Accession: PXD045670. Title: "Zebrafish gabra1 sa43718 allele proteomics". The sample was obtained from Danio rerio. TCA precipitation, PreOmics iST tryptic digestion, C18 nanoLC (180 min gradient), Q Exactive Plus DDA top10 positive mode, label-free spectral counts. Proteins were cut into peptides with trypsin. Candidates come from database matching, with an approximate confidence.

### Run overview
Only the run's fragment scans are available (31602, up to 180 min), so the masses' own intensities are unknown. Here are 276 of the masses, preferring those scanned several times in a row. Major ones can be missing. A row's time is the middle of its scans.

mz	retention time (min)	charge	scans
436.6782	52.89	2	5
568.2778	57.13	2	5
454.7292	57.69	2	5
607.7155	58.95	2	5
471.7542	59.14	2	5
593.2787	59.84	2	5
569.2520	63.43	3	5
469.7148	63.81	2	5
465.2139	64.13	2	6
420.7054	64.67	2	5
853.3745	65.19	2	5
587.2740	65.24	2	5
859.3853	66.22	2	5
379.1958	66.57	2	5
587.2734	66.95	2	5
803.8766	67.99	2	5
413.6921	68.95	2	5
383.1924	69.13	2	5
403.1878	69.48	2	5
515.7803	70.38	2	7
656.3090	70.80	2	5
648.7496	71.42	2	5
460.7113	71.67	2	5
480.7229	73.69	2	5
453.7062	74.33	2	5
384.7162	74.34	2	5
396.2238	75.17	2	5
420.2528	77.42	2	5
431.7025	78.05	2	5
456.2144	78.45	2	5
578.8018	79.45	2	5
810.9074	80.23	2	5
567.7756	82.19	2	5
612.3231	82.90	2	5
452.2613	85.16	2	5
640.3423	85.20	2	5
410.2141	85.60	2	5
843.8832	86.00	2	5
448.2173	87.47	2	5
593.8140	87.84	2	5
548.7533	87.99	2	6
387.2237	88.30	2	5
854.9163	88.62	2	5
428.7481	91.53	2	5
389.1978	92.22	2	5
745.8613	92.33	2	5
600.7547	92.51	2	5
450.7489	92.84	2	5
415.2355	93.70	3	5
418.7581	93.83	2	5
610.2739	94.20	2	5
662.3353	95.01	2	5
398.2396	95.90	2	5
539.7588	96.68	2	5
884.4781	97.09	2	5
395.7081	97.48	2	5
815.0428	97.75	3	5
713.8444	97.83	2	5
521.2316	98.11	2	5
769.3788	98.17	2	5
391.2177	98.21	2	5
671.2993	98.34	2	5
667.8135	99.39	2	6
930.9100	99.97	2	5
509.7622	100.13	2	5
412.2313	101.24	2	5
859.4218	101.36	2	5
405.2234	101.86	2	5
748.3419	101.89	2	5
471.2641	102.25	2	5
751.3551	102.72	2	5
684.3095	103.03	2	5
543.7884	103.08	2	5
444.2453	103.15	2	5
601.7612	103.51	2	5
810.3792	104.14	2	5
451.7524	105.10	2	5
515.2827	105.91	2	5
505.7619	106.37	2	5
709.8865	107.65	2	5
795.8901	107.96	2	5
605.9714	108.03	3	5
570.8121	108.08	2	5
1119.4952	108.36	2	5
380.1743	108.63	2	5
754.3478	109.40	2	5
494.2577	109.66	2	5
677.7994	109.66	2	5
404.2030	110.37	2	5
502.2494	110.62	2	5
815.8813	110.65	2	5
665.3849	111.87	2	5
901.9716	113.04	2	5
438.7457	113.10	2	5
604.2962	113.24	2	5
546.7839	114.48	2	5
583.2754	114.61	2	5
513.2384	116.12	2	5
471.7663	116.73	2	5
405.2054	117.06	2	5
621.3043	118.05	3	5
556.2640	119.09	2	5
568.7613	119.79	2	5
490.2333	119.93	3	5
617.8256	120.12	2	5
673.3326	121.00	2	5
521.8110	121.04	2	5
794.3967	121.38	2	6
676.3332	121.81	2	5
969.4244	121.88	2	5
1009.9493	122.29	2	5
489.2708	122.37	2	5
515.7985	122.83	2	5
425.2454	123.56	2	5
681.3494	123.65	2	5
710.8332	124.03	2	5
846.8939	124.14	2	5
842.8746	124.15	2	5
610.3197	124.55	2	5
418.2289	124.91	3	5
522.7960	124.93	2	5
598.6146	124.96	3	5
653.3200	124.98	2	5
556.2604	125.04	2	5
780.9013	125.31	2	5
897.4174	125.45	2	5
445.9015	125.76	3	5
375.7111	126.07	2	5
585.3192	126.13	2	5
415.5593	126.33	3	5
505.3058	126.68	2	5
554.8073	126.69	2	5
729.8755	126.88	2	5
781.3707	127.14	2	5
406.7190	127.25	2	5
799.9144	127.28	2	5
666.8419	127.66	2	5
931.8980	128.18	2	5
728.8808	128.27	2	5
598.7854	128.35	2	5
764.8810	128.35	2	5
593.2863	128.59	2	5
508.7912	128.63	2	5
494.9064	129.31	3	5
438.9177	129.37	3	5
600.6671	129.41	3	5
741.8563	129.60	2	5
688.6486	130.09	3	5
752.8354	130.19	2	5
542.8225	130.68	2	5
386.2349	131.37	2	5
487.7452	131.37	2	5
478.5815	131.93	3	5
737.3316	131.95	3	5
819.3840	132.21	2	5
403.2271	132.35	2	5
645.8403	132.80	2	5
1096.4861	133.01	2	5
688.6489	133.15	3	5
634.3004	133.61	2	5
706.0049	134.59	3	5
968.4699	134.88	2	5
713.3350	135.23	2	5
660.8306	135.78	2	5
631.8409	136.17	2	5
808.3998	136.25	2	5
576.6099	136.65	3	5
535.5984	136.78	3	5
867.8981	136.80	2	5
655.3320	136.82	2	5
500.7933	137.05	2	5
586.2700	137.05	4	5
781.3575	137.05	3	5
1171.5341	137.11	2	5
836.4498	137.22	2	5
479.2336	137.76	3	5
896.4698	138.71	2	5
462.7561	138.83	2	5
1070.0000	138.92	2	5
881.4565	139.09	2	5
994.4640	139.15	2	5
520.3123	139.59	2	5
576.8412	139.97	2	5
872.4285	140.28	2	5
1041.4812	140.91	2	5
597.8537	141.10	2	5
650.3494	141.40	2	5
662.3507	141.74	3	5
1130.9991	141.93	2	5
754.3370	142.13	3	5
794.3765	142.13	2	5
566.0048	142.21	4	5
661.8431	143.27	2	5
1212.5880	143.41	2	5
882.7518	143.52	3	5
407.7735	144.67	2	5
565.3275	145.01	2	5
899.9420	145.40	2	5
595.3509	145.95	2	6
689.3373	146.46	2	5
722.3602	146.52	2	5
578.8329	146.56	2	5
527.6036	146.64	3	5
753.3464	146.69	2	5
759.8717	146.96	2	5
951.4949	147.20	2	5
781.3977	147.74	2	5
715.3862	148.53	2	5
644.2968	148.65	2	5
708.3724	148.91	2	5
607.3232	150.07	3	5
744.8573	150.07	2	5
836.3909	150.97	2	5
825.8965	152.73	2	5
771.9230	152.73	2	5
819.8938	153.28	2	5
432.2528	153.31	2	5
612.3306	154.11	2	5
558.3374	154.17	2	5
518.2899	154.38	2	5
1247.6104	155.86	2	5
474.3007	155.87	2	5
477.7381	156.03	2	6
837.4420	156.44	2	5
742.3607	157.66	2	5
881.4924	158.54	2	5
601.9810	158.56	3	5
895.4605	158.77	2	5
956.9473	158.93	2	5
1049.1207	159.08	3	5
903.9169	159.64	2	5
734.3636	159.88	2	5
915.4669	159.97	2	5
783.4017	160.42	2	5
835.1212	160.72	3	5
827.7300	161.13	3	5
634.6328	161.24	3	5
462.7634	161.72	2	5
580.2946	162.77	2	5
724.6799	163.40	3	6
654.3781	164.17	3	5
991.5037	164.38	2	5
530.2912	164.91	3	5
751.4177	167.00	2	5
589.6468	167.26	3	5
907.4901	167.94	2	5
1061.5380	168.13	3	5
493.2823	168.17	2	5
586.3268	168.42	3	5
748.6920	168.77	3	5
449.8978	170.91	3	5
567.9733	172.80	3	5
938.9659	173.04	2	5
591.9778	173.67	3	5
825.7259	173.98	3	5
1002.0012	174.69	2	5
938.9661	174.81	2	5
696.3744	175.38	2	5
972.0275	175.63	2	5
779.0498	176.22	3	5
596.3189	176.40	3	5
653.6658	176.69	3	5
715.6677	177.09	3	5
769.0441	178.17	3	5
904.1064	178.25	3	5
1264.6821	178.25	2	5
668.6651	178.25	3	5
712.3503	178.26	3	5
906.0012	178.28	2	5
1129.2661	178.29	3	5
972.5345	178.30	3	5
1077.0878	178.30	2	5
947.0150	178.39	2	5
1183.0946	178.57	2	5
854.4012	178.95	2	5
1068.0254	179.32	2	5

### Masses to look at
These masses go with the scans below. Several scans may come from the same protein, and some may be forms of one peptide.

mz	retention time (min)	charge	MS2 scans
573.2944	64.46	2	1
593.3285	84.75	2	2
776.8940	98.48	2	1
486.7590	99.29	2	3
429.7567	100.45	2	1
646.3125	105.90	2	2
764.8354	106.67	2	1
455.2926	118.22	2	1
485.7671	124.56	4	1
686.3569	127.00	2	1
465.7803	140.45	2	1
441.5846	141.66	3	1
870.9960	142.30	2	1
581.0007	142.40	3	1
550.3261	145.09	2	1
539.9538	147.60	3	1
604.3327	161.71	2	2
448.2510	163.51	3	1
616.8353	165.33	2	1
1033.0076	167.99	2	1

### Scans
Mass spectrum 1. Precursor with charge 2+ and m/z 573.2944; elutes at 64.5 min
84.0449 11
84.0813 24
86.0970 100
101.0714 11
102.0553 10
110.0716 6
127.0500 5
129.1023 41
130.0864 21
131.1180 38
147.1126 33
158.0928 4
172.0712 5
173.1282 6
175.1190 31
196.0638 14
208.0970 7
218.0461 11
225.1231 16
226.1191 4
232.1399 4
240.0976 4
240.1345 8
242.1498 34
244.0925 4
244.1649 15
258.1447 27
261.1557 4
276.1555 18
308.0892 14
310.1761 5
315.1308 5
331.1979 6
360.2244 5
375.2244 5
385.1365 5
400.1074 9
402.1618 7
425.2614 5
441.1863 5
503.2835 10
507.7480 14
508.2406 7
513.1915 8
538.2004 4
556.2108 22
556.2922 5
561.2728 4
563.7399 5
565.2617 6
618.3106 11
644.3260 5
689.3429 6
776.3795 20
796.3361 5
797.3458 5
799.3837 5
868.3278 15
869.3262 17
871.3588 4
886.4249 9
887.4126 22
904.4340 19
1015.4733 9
Proposed peptides: {"LQQSADQVEK": "confident"}
Source protein: Envoplakin (evplb, A0AC58J0P1)
Assigned peaks: 84.0449 [imm E-H2O], 84.0813 [imm K-NH3], 86.0970 [imm L/I], 101.0714 [imm Q], 102.0553 [imm E], 129.1023 [y1-H2O+], 130.0864 [y1-NH3+], 147.1126 [y1+], 225.1231 [b2-NH3+], 242.1498 [b2+], 244.0925 [int(DQ)], 258.1447 [y2-H2O+], 276.1555 [y2+], 315.1308 [int(ADQ)], 375.2244 [y3+], 402.1618 [int(QSAD)], 503.2835 [y4+], 507.7480 [y9-H2O++], 508.2406 [y9-NH3++], 618.3106 [y5+], 689.3429 [y6+], 776.3795 [y7+], 886.4249 [y8-H2O+], 887.4126 [y8-NH3+], 904.4340 [y8+], 1015.4733 [y9-NH3+]

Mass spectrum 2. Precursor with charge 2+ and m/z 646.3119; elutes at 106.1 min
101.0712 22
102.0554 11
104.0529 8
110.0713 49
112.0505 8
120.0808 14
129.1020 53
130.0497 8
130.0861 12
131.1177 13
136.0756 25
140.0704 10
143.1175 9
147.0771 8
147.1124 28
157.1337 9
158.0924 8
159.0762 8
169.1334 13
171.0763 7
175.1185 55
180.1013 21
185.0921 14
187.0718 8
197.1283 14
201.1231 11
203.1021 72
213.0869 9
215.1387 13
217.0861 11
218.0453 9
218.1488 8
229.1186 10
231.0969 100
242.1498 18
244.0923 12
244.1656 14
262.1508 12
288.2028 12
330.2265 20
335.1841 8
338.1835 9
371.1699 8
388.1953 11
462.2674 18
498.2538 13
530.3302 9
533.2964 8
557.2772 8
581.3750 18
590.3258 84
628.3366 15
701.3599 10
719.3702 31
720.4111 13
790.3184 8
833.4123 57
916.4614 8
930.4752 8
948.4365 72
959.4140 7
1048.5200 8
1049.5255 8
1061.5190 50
Proposed peptides: {"TEIDNEGASISR": "confident"}
Source protein: Envoplakin (evplb, A0AC58J0P1)
Assigned peaks: 102.0554 [imm E], 158.0924 [y1-NH3+], 159.0762 [int(AS)], 175.1185 [y1+], 187.0718 [int(EG)], 201.1231 [int(SI)], 203.1021 [a2+], 213.0869 [b2-H2O+], 229.1186 [int(ID)], 231.0969 [b2+], 244.0923 [int(NE)], 262.1508 [y2+], 462.2674 [y4+], 590.3258 [y6+], 701.3599 [y7-H2O+], 719.3702 [y7+], 833.4123 [y8+], 948.4365 [y9+], 1061.5190 [y10+]

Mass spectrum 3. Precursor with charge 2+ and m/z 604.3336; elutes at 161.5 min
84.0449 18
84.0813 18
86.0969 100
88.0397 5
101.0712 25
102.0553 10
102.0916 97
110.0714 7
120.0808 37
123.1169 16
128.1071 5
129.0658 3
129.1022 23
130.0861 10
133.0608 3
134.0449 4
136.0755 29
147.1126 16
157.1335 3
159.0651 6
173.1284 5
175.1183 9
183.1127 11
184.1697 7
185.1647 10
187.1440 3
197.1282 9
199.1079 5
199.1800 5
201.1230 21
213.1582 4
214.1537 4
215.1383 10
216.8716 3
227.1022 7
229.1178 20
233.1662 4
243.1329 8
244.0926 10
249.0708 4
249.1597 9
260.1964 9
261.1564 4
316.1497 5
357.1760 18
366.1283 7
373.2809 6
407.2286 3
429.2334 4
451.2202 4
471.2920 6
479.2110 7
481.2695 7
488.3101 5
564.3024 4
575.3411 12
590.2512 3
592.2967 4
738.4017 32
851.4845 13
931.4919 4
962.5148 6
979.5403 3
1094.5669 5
Proposed peptides: {"LDQIYSDLLK": "confident"}
Source protein: Envoplakin (evplb, A0AC58J0P1)
Assigned peaks: 84.0449 [imm Q-NH3], 84.0813 [imm K-NH3], 86.0969 [imm L/I], 88.0397 [imm D], 101.0712 [imm Q], 129.1022 [y1-H2O+], 130.0861 [y1-NH3+], 136.0755 [imm Y], 147.1126 [y1+], 201.1230 [a2+], 229.1178 [b2+], 244.0926 [int(DQ)], 260.1964 [y2+], 316.1497 [int(SDL)], 357.1760 [b3+], 366.1283 [int(YSD)], 373.2809 [y3+], 429.2334 [int(SDLL)], 479.2110 [int(IYSD)], 481.2695 [y8-H2O++], 488.3101 [y4+], 575.3411 [y5+], 738.4017 [y6+], 851.4845 [y7+], 962.5148 [y8-NH3+], 979.5403 [y8+], 1094.5669 [y9+]

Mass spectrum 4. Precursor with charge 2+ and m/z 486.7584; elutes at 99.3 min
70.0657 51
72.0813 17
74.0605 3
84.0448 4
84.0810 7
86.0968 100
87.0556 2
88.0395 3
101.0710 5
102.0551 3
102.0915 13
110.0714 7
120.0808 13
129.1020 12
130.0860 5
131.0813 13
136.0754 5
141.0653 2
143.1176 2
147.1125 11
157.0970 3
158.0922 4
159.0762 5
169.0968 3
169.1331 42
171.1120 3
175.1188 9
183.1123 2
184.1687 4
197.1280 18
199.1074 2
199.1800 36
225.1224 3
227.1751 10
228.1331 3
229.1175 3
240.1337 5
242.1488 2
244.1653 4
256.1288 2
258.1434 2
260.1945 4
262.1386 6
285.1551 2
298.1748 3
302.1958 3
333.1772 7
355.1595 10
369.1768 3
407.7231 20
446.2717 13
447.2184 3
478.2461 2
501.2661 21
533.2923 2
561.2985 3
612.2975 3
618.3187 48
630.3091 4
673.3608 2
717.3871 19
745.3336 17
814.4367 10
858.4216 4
Proposed peptides: {"SAPVGDLSAR": "confident"}
Source protein: Envoplakin (evplb, A0AC58J0P1)
Assigned peaks: 70.0657 [imm P], 72.0813 [imm V], 86.0968 [imm L/I], 88.0395 [imm D], 129.1020 [int(VG-CO)], 131.0813 [a2+], 141.0653 [b2-H2O+], 157.0970 [int(VG)], 158.0922 [y1-NH3+], 159.0762 [b2+], 169.0968 [int(AP)], 169.1331 [int(PV-CO)], 175.1188 [y1+], 197.1280 [int(PV)], 228.1331 [a3+], 229.1175 [int(DL)], 256.1288 [b3+], 369.1768 [int(PVGD)], 407.7231 [y8++], 446.2717 [y4+], 478.2461 [p-NH3++], 561.2985 [y5+], 618.3187 [y6+], 717.3871 [y7+], 814.4367 [y8+]

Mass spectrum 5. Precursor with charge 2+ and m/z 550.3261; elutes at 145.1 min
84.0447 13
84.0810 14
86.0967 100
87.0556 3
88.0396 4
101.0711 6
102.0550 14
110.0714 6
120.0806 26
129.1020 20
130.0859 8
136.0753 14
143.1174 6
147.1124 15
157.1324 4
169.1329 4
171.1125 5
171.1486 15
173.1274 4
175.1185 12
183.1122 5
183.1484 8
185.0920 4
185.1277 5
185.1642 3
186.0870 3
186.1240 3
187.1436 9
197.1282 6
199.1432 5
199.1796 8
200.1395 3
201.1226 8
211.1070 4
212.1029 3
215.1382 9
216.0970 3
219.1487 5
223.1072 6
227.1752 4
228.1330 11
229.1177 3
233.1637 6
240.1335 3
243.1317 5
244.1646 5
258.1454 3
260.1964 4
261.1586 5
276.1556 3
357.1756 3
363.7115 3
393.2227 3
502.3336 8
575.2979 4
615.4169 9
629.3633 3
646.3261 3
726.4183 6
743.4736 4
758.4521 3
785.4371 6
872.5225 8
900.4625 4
Proposed peptides: {"LNEQLTILR": "confident"}
Source protein: Envoplakin (evplb, A0AC58J0P1)
Assigned peaks: 84.0447 [imm E-H2O], 86.0967 [imm L/I], 87.0556 [imm N], 101.0711 [imm Q], 102.0550 [imm E], 175.1185 [y1+], 200.1395 [a2+], 211.1070 [b2-NH3+], 228.1330 [b2+], 357.1756 [b3+], 502.3336 [y4+], 615.4169 [y5+], 743.4736 [y6+], 872.5225 [y7+]

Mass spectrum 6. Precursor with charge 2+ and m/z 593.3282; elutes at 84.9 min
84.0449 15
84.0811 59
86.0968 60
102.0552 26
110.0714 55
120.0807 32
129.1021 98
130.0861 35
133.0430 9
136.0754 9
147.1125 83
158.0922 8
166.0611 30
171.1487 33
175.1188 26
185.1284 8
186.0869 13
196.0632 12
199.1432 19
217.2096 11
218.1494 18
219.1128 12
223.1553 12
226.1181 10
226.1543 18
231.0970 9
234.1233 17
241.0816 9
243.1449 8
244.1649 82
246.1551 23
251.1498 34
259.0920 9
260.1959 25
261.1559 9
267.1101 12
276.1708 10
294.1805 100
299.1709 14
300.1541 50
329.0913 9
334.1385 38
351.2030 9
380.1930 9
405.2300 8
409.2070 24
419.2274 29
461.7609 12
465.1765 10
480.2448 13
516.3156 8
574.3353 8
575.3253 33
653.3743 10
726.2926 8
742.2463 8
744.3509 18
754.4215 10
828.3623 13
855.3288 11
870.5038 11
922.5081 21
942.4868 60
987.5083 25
Proposed peptides: {"VVTEIERDPK": "fairly confident"}
Source protein: Envoplakin (evplb, A0AC58J0P1)
Assigned peaks: 84.0449 [imm E-H2O], 84.0811 [imm K-NH3], 86.0968 [imm L/I], 102.0552 [imm E], 129.1021 [y1-H2O+], 130.0861 [y1-NH3+], 147.1125 [y1+], 171.1487 [a2+], 199.1432 [b2+], 226.1543 [y2-H2O+], 244.1649 [y2+], 405.2300 [b7-H2O++], 942.4868 [b8+], 987.5083 [y8+]

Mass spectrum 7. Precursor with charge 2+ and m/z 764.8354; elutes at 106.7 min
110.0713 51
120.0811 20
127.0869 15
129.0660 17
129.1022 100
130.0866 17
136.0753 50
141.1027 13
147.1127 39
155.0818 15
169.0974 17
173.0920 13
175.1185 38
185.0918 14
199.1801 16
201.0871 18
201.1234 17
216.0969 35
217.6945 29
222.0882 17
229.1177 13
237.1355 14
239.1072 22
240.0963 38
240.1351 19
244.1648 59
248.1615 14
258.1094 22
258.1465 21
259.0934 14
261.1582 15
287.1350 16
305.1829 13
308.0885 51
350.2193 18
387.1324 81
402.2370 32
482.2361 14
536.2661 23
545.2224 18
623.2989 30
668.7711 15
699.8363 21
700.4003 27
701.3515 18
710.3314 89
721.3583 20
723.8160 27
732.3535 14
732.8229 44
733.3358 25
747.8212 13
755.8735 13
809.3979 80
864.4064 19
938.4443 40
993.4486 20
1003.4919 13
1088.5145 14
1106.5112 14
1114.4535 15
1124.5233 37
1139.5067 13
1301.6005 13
Proposed peptides: {"EQM[Oxidation]WEVSSSSGGTK": "confident"}
Source protein: Envoplakin (evplb, A0AC58J0P1)
Assigned peaks: 129.1022 [y1-H2O+], 130.0866 [y1-NH3+], 147.1127 [y1+], 216.0969 [int(GGT)], 240.0963 [b2-H2O+], 248.1615 [y2+], 258.1094 [b2+], 305.1829 [y3+], 387.1324 [b3-H2O+], 536.2661 [y6+], 623.2989 [y7+], 710.3314 [y8+], 809.3979 [y9+], 938.4443 [y10+], 1106.5112 [y11-H2O+], 1124.5233 [y11+]

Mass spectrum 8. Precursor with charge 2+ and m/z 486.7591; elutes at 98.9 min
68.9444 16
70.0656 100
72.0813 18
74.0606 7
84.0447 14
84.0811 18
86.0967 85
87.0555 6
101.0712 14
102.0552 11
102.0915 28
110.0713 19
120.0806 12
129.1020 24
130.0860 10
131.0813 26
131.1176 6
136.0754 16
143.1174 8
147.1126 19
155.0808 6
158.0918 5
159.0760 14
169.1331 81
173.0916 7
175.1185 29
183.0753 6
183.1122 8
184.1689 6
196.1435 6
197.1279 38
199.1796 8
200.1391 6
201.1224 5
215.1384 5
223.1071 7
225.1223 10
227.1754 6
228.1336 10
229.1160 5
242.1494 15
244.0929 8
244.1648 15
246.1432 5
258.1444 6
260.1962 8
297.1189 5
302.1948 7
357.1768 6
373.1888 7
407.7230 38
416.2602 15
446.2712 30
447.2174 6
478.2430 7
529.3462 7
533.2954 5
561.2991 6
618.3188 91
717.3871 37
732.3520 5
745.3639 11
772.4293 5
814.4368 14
The same precursor as scan 4 and at about the same time. Shared peaks include scan 4's b2+, y1+, y4+, y5+, y6+, y7+, y8+ and y8++.
Proposed peptides: {"SAPVGDLSAR": "confident"}
Source protein: Envoplakin (evplb, A0AC58J0P1)
Assigned peaks: 70.0656 [imm P], 72.0813 [imm V], 86.0967 [imm L/I], 131.0813 [a2+], 158.0918 [y1-NH3+], 159.0760 [b2+], 169.1331 [int(PV-CO)], 175.1185 [y1+], 183.1122 [int(LS-H2O)], 197.1279 [int(PV)], 201.1224 [int(LS)], 228.1336 [a3+], 229.1160 [int(DL)], 407.7230 [y8++], 446.2712 [y4+], 478.2430 [p-NH3++], 561.2991 [y5+], 618.3188 [y6+], 717.3871 [y7+], 814.4368 [y8+]

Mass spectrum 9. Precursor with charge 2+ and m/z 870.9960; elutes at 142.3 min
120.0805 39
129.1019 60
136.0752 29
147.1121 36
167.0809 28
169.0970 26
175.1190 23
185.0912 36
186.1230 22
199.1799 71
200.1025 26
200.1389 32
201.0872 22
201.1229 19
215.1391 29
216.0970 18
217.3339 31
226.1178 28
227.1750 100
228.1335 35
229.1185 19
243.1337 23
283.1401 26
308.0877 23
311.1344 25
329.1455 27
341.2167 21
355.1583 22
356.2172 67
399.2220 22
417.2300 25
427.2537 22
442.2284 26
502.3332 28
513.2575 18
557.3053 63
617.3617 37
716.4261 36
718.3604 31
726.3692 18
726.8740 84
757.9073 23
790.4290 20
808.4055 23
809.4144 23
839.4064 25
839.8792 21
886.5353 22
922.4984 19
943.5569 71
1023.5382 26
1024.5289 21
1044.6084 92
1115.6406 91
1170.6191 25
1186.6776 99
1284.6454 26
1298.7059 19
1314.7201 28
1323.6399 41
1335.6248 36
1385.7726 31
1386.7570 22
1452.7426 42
Proposed peptides: {"LLEAQAATGGIVDLNKK": "confident"}
Source protein: Envoplakin (evplb, A0AC58J0P1)
Assigned peaks: 129.1019 [y1-H2O+], 147.1121 [y1+], 199.1799 [a2+], 216.0970 [int(TGG)], 227.1750 [b2+], 228.1335 [int(GGI)], 311.1344 [int(EAQ-H2O)], 329.1455 [int(EAQ)], 356.2172 [b3+], 427.2537 [b4+], 442.2284 [int(LEAQ)], 502.3332 [y4+], 617.3617 [y5+], 716.4261 [y6+], 757.9073 [y15++], 886.5353 [y8+], 943.5569 [y9+], 1044.6084 [y10+], 1115.6406 [y11+], 1186.6776 [y12+], 1385.7726 [y14+]

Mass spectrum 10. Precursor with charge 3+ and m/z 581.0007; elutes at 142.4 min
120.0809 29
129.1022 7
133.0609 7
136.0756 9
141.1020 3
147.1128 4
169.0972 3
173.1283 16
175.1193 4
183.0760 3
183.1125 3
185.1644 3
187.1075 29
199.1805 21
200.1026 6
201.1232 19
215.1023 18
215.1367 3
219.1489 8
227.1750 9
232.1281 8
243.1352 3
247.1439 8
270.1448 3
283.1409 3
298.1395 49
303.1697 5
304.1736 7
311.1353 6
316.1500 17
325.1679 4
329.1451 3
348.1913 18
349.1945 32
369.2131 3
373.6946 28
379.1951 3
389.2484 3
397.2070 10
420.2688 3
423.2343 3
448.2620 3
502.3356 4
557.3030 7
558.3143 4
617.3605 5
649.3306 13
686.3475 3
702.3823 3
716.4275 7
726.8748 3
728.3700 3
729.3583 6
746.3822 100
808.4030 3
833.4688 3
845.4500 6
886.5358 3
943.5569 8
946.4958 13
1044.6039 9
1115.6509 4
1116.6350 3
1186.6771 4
The same neutral mass as scan 9, at another charge and at about the same time. The peaks in common include scan 9's y4+, y5+, y6+, y8+, y9+, y10+, y11+ and y12+.
Proposed peptides: {"LLEAQAATGGIVDLNKK": "fairly confident"}
Source protein: Envoplakin (evplb, A0AC58J0P1)
Assigned peaks: 129.1022 [y1-H2O+], 147.1128 [y1+], 199.1805 [a2+], 227.1750 [b2+], 389.2484 [y3+], 502.3356 [y4+], 617.3605 [y5+], 716.4275 [y6+], 886.5358 [y8+], 943.5569 [y9+], 1044.6039 [y10+], 1115.6509 [y11+], 1186.6771 [y12+]
Likely also present: DVTVPPETFR, 2+, precursor 580.80. Ions: 175.1193 [y1+], 215.1023 [b2+], 316.1500 [b3+], 423.2343 [y3+], 649.3306 [y5+], 746.3822 [y6+], 845.4500 [y7+], 946.4958 [y8+]

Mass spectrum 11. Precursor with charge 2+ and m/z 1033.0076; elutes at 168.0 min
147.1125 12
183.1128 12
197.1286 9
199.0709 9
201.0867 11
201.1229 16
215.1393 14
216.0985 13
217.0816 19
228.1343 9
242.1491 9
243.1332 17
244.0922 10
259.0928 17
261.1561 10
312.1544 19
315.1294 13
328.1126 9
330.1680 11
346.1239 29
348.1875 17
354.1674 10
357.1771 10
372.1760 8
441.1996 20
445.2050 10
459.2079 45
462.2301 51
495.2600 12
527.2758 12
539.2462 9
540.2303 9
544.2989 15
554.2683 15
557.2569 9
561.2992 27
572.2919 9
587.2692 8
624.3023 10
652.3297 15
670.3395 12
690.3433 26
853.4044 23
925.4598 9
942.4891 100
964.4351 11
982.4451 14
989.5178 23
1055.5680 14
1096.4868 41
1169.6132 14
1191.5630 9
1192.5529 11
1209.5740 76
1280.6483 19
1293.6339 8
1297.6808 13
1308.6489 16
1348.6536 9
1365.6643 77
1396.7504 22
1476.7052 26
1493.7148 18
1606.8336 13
Proposed peptides: {"LSEELQGVLNEYEVNSNK": "confident"}
Source protein: Envoplakin (evplb, A0AC58J0P1)
Assigned peaks: 147.1125 [y1+], 183.1128 [b2-H2O+], 199.0709 [int(SE-H2O)], 201.1229 [b2+], 215.1393 [int(EL-CO)], 216.0985 [int(NE-CO)], 217.0816 [int(SE)], 228.1343 [int(LN)], 242.1491 [int(LQ)], 243.1332 [int(EL)], 244.0922 [int(NE)], 259.0928 [int(EE)], 261.1561 [y2+], 312.1544 [b3-H2O+], 328.1126 [int(SEE-H2O)], 330.1680 [b3+], 346.1239 [int(SEE)], 348.1875 [y3+], 354.1674 [int(EEL-H2O)], 357.1771 [int(LNE)], 372.1760 [int(EEL)], 441.1996 [b4-H2O+], 445.2050 [y4-NH3+], 459.2079 [b4+], 462.2301 [y4+], 540.2303 [y9-NH3++], 544.2989 [a5+], 561.2992 [y5+], 572.2919 [b5+], 690.3433 [y6+], 853.4044 [y7+], 964.4351 [y8-H2O+], 982.4451 [y8+], 1096.4868 [y9+], 1191.5630 [y10-H2O+], 1192.5529 [y10-NH3+], 1209.5740 [y10+], 1308.6489 [y11+], 1365.6643 [y12+], 1476.7052 [y13-NH3+], 1493.7148 [y13+]

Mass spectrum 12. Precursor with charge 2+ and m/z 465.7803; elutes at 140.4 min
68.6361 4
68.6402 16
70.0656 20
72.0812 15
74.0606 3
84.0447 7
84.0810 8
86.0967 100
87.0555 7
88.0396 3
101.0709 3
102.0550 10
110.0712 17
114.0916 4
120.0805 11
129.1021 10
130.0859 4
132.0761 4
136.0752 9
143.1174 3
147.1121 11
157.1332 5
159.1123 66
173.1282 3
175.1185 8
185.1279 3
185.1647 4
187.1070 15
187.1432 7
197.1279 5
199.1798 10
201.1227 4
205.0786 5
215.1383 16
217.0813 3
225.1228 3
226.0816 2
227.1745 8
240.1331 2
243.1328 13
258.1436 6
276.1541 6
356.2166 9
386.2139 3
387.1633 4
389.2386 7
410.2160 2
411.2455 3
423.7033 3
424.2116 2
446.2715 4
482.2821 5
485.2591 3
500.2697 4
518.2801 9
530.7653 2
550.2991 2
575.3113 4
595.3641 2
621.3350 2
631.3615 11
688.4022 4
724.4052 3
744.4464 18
Proposed peptides: {"SVILELEK": "confident"}
Source protein: Envoplakin (evplb, A0AC58J0P1)
Assigned peaks: 72.0812 [imm V], 84.0447 [imm E-H2O], 84.0810 [imm K-NH3], 86.0967 [imm L/I], 102.0550 [imm E], 129.1021 [y1-H2O+], 130.0859 [y1-NH3+], 147.1121 [y1+], 159.1123 [a2+], 187.1070 [b2+], 199.1798 [int(IL-CO)], 215.1383 [int(LE-CO)], 225.1228 [int(LE-H2O)], 227.1745 [int(IL)], 243.1328 [int(LE)], 258.1436 [y2-H2O+], 276.1541 [y2+], 356.2166 [int(ILE)], 389.2386 [y3+], 485.2591 [int(LELE)], 500.2697 [y4-H2O+], 518.2801 [y4+], 631.3615 [y5+], 744.4464 [y6+]

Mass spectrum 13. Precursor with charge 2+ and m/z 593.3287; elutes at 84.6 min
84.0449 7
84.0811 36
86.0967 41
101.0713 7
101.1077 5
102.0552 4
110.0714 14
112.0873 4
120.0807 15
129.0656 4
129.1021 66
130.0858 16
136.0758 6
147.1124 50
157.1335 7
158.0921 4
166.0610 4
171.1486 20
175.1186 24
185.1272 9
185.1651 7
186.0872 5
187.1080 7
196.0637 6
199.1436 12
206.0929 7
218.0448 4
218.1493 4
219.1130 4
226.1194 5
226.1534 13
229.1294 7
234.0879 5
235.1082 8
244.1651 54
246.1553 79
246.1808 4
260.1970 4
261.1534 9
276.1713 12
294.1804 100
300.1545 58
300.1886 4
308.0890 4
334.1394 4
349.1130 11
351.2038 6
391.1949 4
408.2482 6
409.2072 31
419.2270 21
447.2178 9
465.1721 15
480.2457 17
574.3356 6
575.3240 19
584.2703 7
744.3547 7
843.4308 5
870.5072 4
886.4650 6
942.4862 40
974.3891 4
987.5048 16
The same precursor as scan 6 and at about the same time. The peaks in common include scan 6's b2+, b8+, y1+, y2+ and y8+.
Proposed peptides: {"VVTEIERDPK": "fairly confident"}
Source protein: Envoplakin (evplb, A0AC58J0P1)
Assigned peaks: 84.0449 [imm E-H2O], 84.0811 [imm K-NH3], 86.0967 [imm L/I], 101.1077 [imm K], 102.0552 [imm E], 112.0873 [imm R-NH3], 129.1021 [y1-H2O+], 130.0858 [y1-NH3+], 147.1124 [y1+], 171.1486 [a2+], 199.1436 [b2+], 226.1534 [y2-H2O+], 244.1651 [y2+], 300.1886 [b3+], 886.4650 [y7+], 942.4862 [b8+], 987.5048 [y8+]

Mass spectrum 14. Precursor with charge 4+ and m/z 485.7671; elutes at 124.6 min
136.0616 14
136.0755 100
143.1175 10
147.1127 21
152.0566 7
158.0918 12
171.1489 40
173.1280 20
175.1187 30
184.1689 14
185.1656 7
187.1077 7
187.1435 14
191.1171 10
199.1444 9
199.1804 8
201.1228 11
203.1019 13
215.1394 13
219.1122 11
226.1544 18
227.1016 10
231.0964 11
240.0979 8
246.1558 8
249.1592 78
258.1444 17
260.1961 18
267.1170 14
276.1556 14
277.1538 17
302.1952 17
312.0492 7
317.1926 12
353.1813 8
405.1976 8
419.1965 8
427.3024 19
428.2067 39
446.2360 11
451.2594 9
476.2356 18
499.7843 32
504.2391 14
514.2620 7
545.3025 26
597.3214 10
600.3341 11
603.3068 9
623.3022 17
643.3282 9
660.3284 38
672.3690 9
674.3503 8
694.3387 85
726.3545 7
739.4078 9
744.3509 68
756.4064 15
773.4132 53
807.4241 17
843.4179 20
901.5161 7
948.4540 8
Proposed peptides: {"VVTEIERDPKLDVEAAR": "confident"}
Source protein: Envoplakin (evplb, A0AC58J0P1)
Assigned peaks: 158.0918 [y1-NH3+], 171.1489 [a2+], 175.1187 [y1+], 199.1444 [b2+], 246.1558 [y2+], 317.1926 [y3+], 446.2360 [y4+], 451.2594 [y8++], 499.7843 [y9++], 514.2620 [int(IERD)], 545.3025 [y5+], 660.3284 [y6+], 756.4064 [y13++], 773.4132 [y7+], 901.5161 [y8+]
Likely also present: YLAFAEEK, 2+, precursor 485.75. Ions: 147.1127 [y1+], 276.1556 [y2+], 277.1538 [b2+], 405.1976 [y3+], 476.2356 [y4+], 623.3022 [y5+], 694.3387 [y6+], 807.4241 [y7+]

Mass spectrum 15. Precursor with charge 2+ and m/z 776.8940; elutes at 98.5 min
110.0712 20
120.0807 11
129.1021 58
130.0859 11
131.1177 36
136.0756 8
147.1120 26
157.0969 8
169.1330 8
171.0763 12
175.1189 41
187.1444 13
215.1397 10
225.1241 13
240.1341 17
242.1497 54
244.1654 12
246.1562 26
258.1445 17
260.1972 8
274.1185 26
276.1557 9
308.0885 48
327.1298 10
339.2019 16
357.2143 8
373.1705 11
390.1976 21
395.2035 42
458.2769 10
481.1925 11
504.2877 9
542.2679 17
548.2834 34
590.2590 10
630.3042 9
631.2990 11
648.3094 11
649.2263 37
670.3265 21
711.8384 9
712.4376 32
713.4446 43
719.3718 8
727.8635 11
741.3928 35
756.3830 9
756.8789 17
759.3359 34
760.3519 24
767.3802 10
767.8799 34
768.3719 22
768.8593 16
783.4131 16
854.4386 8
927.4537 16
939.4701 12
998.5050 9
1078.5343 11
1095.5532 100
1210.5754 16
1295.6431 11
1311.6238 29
Proposed peptides: {"LQTDPSQIQTHER": "fairly confident"}
Source protein: Envoplakin (evplb, A0AC58J0P1)
Assigned peaks: 110.0712 [imm H], 175.1189 [y1+], 225.1241 [b2-NH3+], 242.1497 [b2+], 542.2679 [y4+], 548.2834 [y9++], 670.3265 [y5+], 711.8384 [y12-NH3++], 767.8799 [p-H2O++], 768.3719 [p-NH3++], 783.4131 [y6+], 998.5050 [y8+], 1078.5343 [y9-NH3+], 1095.5532 [y9+], 1210.5754 [y10+], 1311.6238 [y11+]

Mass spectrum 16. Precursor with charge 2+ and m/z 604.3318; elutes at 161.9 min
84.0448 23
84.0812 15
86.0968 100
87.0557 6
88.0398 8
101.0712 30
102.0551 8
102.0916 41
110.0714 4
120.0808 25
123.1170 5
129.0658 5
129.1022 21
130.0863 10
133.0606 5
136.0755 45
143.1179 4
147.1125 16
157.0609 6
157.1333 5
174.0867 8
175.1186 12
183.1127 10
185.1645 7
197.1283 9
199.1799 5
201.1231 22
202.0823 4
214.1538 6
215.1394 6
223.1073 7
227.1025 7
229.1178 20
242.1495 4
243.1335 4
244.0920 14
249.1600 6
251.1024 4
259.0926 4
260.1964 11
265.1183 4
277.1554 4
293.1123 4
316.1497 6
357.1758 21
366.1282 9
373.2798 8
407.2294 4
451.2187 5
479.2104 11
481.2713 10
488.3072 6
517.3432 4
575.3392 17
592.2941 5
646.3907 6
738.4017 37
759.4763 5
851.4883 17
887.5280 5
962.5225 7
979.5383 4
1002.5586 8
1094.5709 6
Same precursor as scan 3 and at about the same time. The peaks in common include scan 3's y2+, y3+, y4+, y5+, y6+, y7+, y8+ and y9+.
Proposed peptides: {"LDQIYSDLLK": "confident"}
Source protein: Envoplakin (evplb, A0AC58J0P1)
Assigned peaks: 84.0448 [imm Q-NH3], 84.0812 [imm K-NH3], 86.0968 [imm L/I], 88.0398 [imm D], 101.0712 [imm Q], 129.1022 [y1-H2O+], 130.0863 [y1-NH3+], 136.0755 [imm Y], 147.1125 [y1+], 201.1231 [a2+], 214.1538 [int(QI-CO)], 223.1073 [int(YS-CO)], 229.1178 [b2+], 242.1495 [int(QI)], 244.0920 [int(DQ)], 249.1600 [int(IY-CO)], 251.1024 [int(YS)], 260.1964 [y2+], 277.1554 [int(IY)], 316.1497 [int(SDL)], 357.1758 [b3+], 366.1282 [int(YSD)], 373.2798 [y3+], 479.2104 [int(IYSD)], 481.2713 [y8-H2O++], 488.3072 [y4+], 575.3392 [y5+], 738.4017 [y6+], 851.4883 [y7+], 962.5225 [y8-NH3+], 979.5383 [y8+], 1094.5709 [y9+]

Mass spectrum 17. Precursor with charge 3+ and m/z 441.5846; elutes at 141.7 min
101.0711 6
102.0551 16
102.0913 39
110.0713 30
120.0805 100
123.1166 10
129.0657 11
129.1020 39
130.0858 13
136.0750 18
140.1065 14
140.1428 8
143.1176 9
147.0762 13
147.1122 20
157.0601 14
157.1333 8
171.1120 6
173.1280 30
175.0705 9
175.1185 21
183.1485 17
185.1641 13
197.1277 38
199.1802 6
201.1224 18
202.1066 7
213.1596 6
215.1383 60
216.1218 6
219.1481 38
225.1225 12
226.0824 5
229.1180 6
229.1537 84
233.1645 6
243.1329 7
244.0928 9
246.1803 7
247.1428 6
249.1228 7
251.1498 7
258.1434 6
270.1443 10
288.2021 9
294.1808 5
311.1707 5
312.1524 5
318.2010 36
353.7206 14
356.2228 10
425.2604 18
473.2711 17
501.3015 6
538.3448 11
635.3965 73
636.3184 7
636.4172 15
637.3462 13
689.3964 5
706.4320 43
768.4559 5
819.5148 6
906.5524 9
Proposed peptides: {"ELSSSIAPLHLR": "confident"}
Source protein: Envoplakin (evplb, A0AC58J0P1)
Assigned peaks: 102.0551 [a1+], 110.0713 [imm H], 175.1185 [y1+], 215.1383 [a2+], 225.1225 [b2-H2O+], 243.1329 [b2+], 288.2021 [y2+], 312.1524 [b3-H2O+], 318.2010 [y5++], 353.7206 [y6++], 425.2604 [y3+], 538.3448 [y4+], 635.3965 [y5+], 706.4320 [y6+], 819.5148 [y7+], 906.5524 [y8+]

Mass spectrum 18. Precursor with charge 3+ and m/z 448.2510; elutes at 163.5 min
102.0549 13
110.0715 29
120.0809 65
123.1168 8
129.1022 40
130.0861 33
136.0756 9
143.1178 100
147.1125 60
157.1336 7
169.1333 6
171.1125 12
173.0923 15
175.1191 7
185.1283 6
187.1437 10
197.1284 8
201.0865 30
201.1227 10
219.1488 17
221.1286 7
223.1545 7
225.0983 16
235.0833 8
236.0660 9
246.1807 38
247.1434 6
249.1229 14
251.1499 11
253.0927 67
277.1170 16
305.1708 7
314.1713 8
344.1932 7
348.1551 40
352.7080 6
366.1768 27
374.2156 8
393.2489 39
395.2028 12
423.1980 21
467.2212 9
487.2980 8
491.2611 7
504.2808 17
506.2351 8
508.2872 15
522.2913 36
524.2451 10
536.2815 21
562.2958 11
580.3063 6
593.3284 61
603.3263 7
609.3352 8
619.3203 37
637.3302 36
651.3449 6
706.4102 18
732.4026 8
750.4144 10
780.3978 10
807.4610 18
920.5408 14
Proposed peptides: {"GLDHLTLAEFVK": "confident"}
Source protein: Envoplakin (evplb, A0AC58J0P1)
Assigned peaks: 102.0549 [imm E], 110.0715 [imm H], 120.0809 [imm F], 129.1022 [y1-H2O+], 130.0861 [y1-NH3+], 143.1178 [a2+], 147.1125 [y1+], 157.1336 [int(LA-CO)], 171.1125 [b2+], 173.0923 [int(AE-CO)], 185.1283 [int(LA)], 197.1284 [y3++], 201.0865 [int(AE)], 219.1488 [int(FV-CO)], 223.1545 [int(HL-CO)], 225.0983 [int(DH-CO)], 246.1807 [y2+], 247.1434 [int(FV)], 249.1229 [int(EF-CO)], 251.1499 [int(HL)], 253.0927 [int(DH)], 277.1170 [int(EF)], 314.1713 [int(LAE)], 348.1551 [int(AEF)], 366.1768 [int(LDH)], 393.2489 [y3+], 395.2028 [a4+], 423.1980 [b4+], 467.2212 [int(DHLT)], 504.2808 [y4-H2O+], 508.2872 [a5+], 522.2913 [y4+], 536.2815 [b5+], 593.3284 [y5+], 609.3352 [a6+], 619.3203 [b6-H2O+], 637.3302 [b6+], 706.4102 [y6+], 732.4026 [b7-H2O+], 750.4144 [b7+], 807.4610 [y7+], 920.5408 [y8+]

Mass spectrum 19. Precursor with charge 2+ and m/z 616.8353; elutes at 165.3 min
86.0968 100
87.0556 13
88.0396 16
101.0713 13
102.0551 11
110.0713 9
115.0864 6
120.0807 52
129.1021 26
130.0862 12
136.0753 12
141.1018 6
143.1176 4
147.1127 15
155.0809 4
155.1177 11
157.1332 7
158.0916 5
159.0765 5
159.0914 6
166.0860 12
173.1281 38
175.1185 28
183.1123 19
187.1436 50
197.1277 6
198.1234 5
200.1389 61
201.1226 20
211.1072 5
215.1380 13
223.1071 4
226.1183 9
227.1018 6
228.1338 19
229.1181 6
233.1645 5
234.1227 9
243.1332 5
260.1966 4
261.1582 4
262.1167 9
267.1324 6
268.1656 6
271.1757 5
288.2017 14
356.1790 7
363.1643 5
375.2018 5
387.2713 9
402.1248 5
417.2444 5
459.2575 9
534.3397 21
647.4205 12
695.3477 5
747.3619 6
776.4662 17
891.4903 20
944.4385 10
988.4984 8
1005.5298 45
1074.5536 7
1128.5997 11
Proposed peptides: {"NLNDEIFVIR": "confident"}
Source protein: Envoplakin (evplb, A0AC58J0P1)
Assigned peaks: 86.0968 [imm L/I], 87.0556 [a1+], 88.0396 [imm D], 102.0551 [imm E], 120.0807 [imm F], 158.0916 [y1-NH3+], 175.1185 [y1+], 200.1389 [a2+], 211.1072 [b2-NH3+], 215.1380 [int(EI-CO)], 228.1338 [b2+], 233.1645 [int(IF-CO)], 243.1332 [int(EI)], 261.1582 [int(IF)], 271.1757 [y2-NH3+], 288.2017 [y2+], 387.2713 [y3+], 534.3397 [y4+], 647.4205 [y5+], 776.4662 [y6+], 891.4903 [y7+], 988.4984 [y8-NH3+], 1005.5298 [y8+]

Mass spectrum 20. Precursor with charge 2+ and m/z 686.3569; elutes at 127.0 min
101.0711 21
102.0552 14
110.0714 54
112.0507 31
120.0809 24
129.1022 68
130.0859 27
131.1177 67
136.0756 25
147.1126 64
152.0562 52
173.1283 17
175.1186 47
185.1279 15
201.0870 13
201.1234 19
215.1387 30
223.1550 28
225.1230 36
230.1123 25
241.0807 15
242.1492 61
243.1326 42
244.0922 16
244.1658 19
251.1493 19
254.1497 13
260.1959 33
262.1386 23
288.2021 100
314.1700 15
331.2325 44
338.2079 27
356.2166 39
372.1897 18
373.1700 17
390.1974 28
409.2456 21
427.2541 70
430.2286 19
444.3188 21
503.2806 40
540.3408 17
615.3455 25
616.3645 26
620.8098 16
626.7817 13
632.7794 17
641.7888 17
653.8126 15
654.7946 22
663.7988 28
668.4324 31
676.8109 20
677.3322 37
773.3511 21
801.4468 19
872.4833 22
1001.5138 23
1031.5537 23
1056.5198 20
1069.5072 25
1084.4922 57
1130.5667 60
Proposed peptides: {"LQEEANALIQDK": "confident"}
Source protein: Envoplakin (evplb, A0AC58J0P1)
Assigned peaks: 101.0711 [imm Q], 102.0552 [imm E], 129.1022 [y1-H2O+], 130.0859 [y1-NH3+], 147.1126 [y1+], 225.1230 [b2-NH3+], 242.1492 [b2+], 262.1386 [y2+], 372.1897 [y3-H2O+], 373.1700 [y3-NH3+], 390.1974 [y3+], 503.2806 [y4+], 616.3645 [y5+], 620.8098 [y11-H2O++], 801.4468 [y7+], 872.4833 [y8+], 1130.5667 [y10+]

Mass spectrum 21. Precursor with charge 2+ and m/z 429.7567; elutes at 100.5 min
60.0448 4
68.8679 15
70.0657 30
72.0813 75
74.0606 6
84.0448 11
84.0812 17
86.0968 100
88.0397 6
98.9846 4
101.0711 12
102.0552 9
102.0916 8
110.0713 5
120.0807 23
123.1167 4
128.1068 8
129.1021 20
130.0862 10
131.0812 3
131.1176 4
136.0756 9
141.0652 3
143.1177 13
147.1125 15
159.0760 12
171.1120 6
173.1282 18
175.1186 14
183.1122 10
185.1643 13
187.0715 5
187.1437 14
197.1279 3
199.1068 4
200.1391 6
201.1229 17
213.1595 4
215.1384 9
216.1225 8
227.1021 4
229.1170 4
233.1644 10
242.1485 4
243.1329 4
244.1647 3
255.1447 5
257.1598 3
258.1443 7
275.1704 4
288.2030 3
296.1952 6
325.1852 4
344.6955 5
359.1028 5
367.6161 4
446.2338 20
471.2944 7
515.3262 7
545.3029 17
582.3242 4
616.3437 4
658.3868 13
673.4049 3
Proposed peptides: {"VTLVSSPR": "confident"}
Source protein: Envoplakin (evplb, A0AC58J0P1)
Assigned peaks: 60.0448 [imm S], 70.0657 [imm P], 72.0813 [imm V], 74.0606 [imm T], 86.0968 [imm L/I], 173.1282 [a2+], 175.1186 [y1+], 183.1122 [b2-H2O+], 185.1643 [int(LV-CO)], 187.1437 [int(TL-CO)], 197.1279 [int(TL-H2O)], 201.1229 [b2+], 213.1595 [int(LV)], 215.1384 [int(TL)], 255.1447 [y2-NH3+], 296.1952 [b3-H2O+], 446.2338 [y4+], 545.3029 [y5+], 658.3868 [y6+]

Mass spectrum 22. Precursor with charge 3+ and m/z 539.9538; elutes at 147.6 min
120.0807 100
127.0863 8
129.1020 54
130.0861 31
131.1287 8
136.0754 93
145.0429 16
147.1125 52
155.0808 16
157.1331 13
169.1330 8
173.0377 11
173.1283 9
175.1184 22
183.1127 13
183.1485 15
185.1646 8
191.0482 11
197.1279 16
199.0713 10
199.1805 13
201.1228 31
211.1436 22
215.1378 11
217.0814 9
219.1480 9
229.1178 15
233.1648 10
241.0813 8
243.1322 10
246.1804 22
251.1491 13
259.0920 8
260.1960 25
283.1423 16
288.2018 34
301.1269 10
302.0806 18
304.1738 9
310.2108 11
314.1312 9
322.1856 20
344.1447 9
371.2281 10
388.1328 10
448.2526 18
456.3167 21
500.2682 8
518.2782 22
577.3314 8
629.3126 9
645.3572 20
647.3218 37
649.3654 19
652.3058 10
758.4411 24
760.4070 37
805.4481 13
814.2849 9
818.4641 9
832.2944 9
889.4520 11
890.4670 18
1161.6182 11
Proposed peptides: {"IDDISALSDLYHKK": "fairly confident"}
Source protein: Envoplakin (evplb, A0AC58J0P1)
Assigned peaks: 129.1020 [y1-H2O+], 130.0861 [y1-NH3+], 136.0754 [imm Y], 147.1125 [y1+], 201.1228 [a2+], 229.1178 [b2+], 344.1447 [b3+], 890.4670 [y7+], 1161.6182 [y10+]

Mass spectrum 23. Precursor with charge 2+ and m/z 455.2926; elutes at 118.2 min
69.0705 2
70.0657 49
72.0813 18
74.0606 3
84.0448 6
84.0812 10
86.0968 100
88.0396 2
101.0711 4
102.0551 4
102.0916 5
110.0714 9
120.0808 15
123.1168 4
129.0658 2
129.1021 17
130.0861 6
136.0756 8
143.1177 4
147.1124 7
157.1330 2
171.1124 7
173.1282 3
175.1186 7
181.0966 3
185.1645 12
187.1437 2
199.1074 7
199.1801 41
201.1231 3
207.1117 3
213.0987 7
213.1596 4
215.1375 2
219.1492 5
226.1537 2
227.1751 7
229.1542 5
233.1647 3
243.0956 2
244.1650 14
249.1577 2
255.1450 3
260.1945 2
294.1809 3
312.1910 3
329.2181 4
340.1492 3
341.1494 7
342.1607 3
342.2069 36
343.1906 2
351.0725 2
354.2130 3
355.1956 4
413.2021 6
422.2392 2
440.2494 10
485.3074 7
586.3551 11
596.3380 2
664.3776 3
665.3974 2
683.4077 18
Proposed peptides: {"IIPTIQPK": "confident"}
Source protein: Envoplakin (evplb, A0AC58J0P1)
Assigned peaks: 70.0657 [imm P], 74.0606 [imm T], 84.0448 [imm Q-NH3], 84.0812 [imm K-NH3], 86.0968 [imm L/I], 101.0711 [imm Q], 129.1021 [y1-H2O+], 130.0861 [y1-NH3+], 147.1124 [y1+], 171.1124 [int(PT-CO)], 181.0966 [int(PT-H2O)], 187.1437 [int(TI-CO)], 199.1074 [int(PT)], 199.1801 [a2+], 215.1375 [int(TI)], 226.1537 [y2-H2O+], 227.1751 [b2+], 244.1650 [y2+], 294.1809 [int(IPT-H2O)], 312.1910 [int(IPT)], 342.2069 [y6++], 354.2130 [y3-H2O+], 355.1956 [y3-NH3+], 440.2494 [int(PTIQ)], 485.3074 [y4+], 586.3551 [y5+], 665.3974 [y6-H2O+], 683.4077 [y6+]

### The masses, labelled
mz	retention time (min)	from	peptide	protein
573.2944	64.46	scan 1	LQQSADQVEK	evplb
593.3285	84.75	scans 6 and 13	VVTEIERDPK	evplb
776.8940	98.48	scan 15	LQTDPSQIQTHER	evplb
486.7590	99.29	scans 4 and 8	SAPVGDLSAR	evplb
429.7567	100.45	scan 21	VTLVSSPR	evplb
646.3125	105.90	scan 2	TEIDNEGASISR	evplb
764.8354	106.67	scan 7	EQM[Oxidation]WEVSSSSGGTK	evplb
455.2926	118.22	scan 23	IIPTIQPK	evplb
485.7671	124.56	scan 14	VVTEIERDPKLDVEAAR	evplb
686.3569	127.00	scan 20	LQEEANALIQDK	evplb
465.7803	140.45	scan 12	SVILELEK	evplb
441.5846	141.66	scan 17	ELSSSIAPLHLR	evplb
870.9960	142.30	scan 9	LLEAQAATGGIVDLNKK	evplb
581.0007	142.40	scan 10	LLEAQAATGGIVDLNKK	evplb
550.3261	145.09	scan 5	LNEQLTILR	evplb
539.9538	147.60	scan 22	IDDISALSDLYHKK	evplb
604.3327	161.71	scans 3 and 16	LDQIYSDLLK	evplb
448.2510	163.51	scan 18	GLDHLTLAEFVK	evplb
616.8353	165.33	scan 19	NLNDEIFVIR	evplb
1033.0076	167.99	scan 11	LSEELQGVLNEYEVNSNK	evplb

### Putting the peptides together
- Scans 1, 2, 3, 4, 5, 6, 7, 8, 9, 10, 11, 12, 13, 14, 15, 16, 17, 18, 19, 20, 21, 22 and 23: 19 peptides of Envoplakin (evplb, A0AC58J0P1). These scans cover residues 27-36, 265-276, 371-382, 411-432, 505-514, 530-539, 591-604, 784-801, 815-826, 989-1005, 1079-1088, 1097-1104, 1244-1252, 1349-1361, 1385-1392, 1453-1464 and 1836-1852 of its 2010 residues.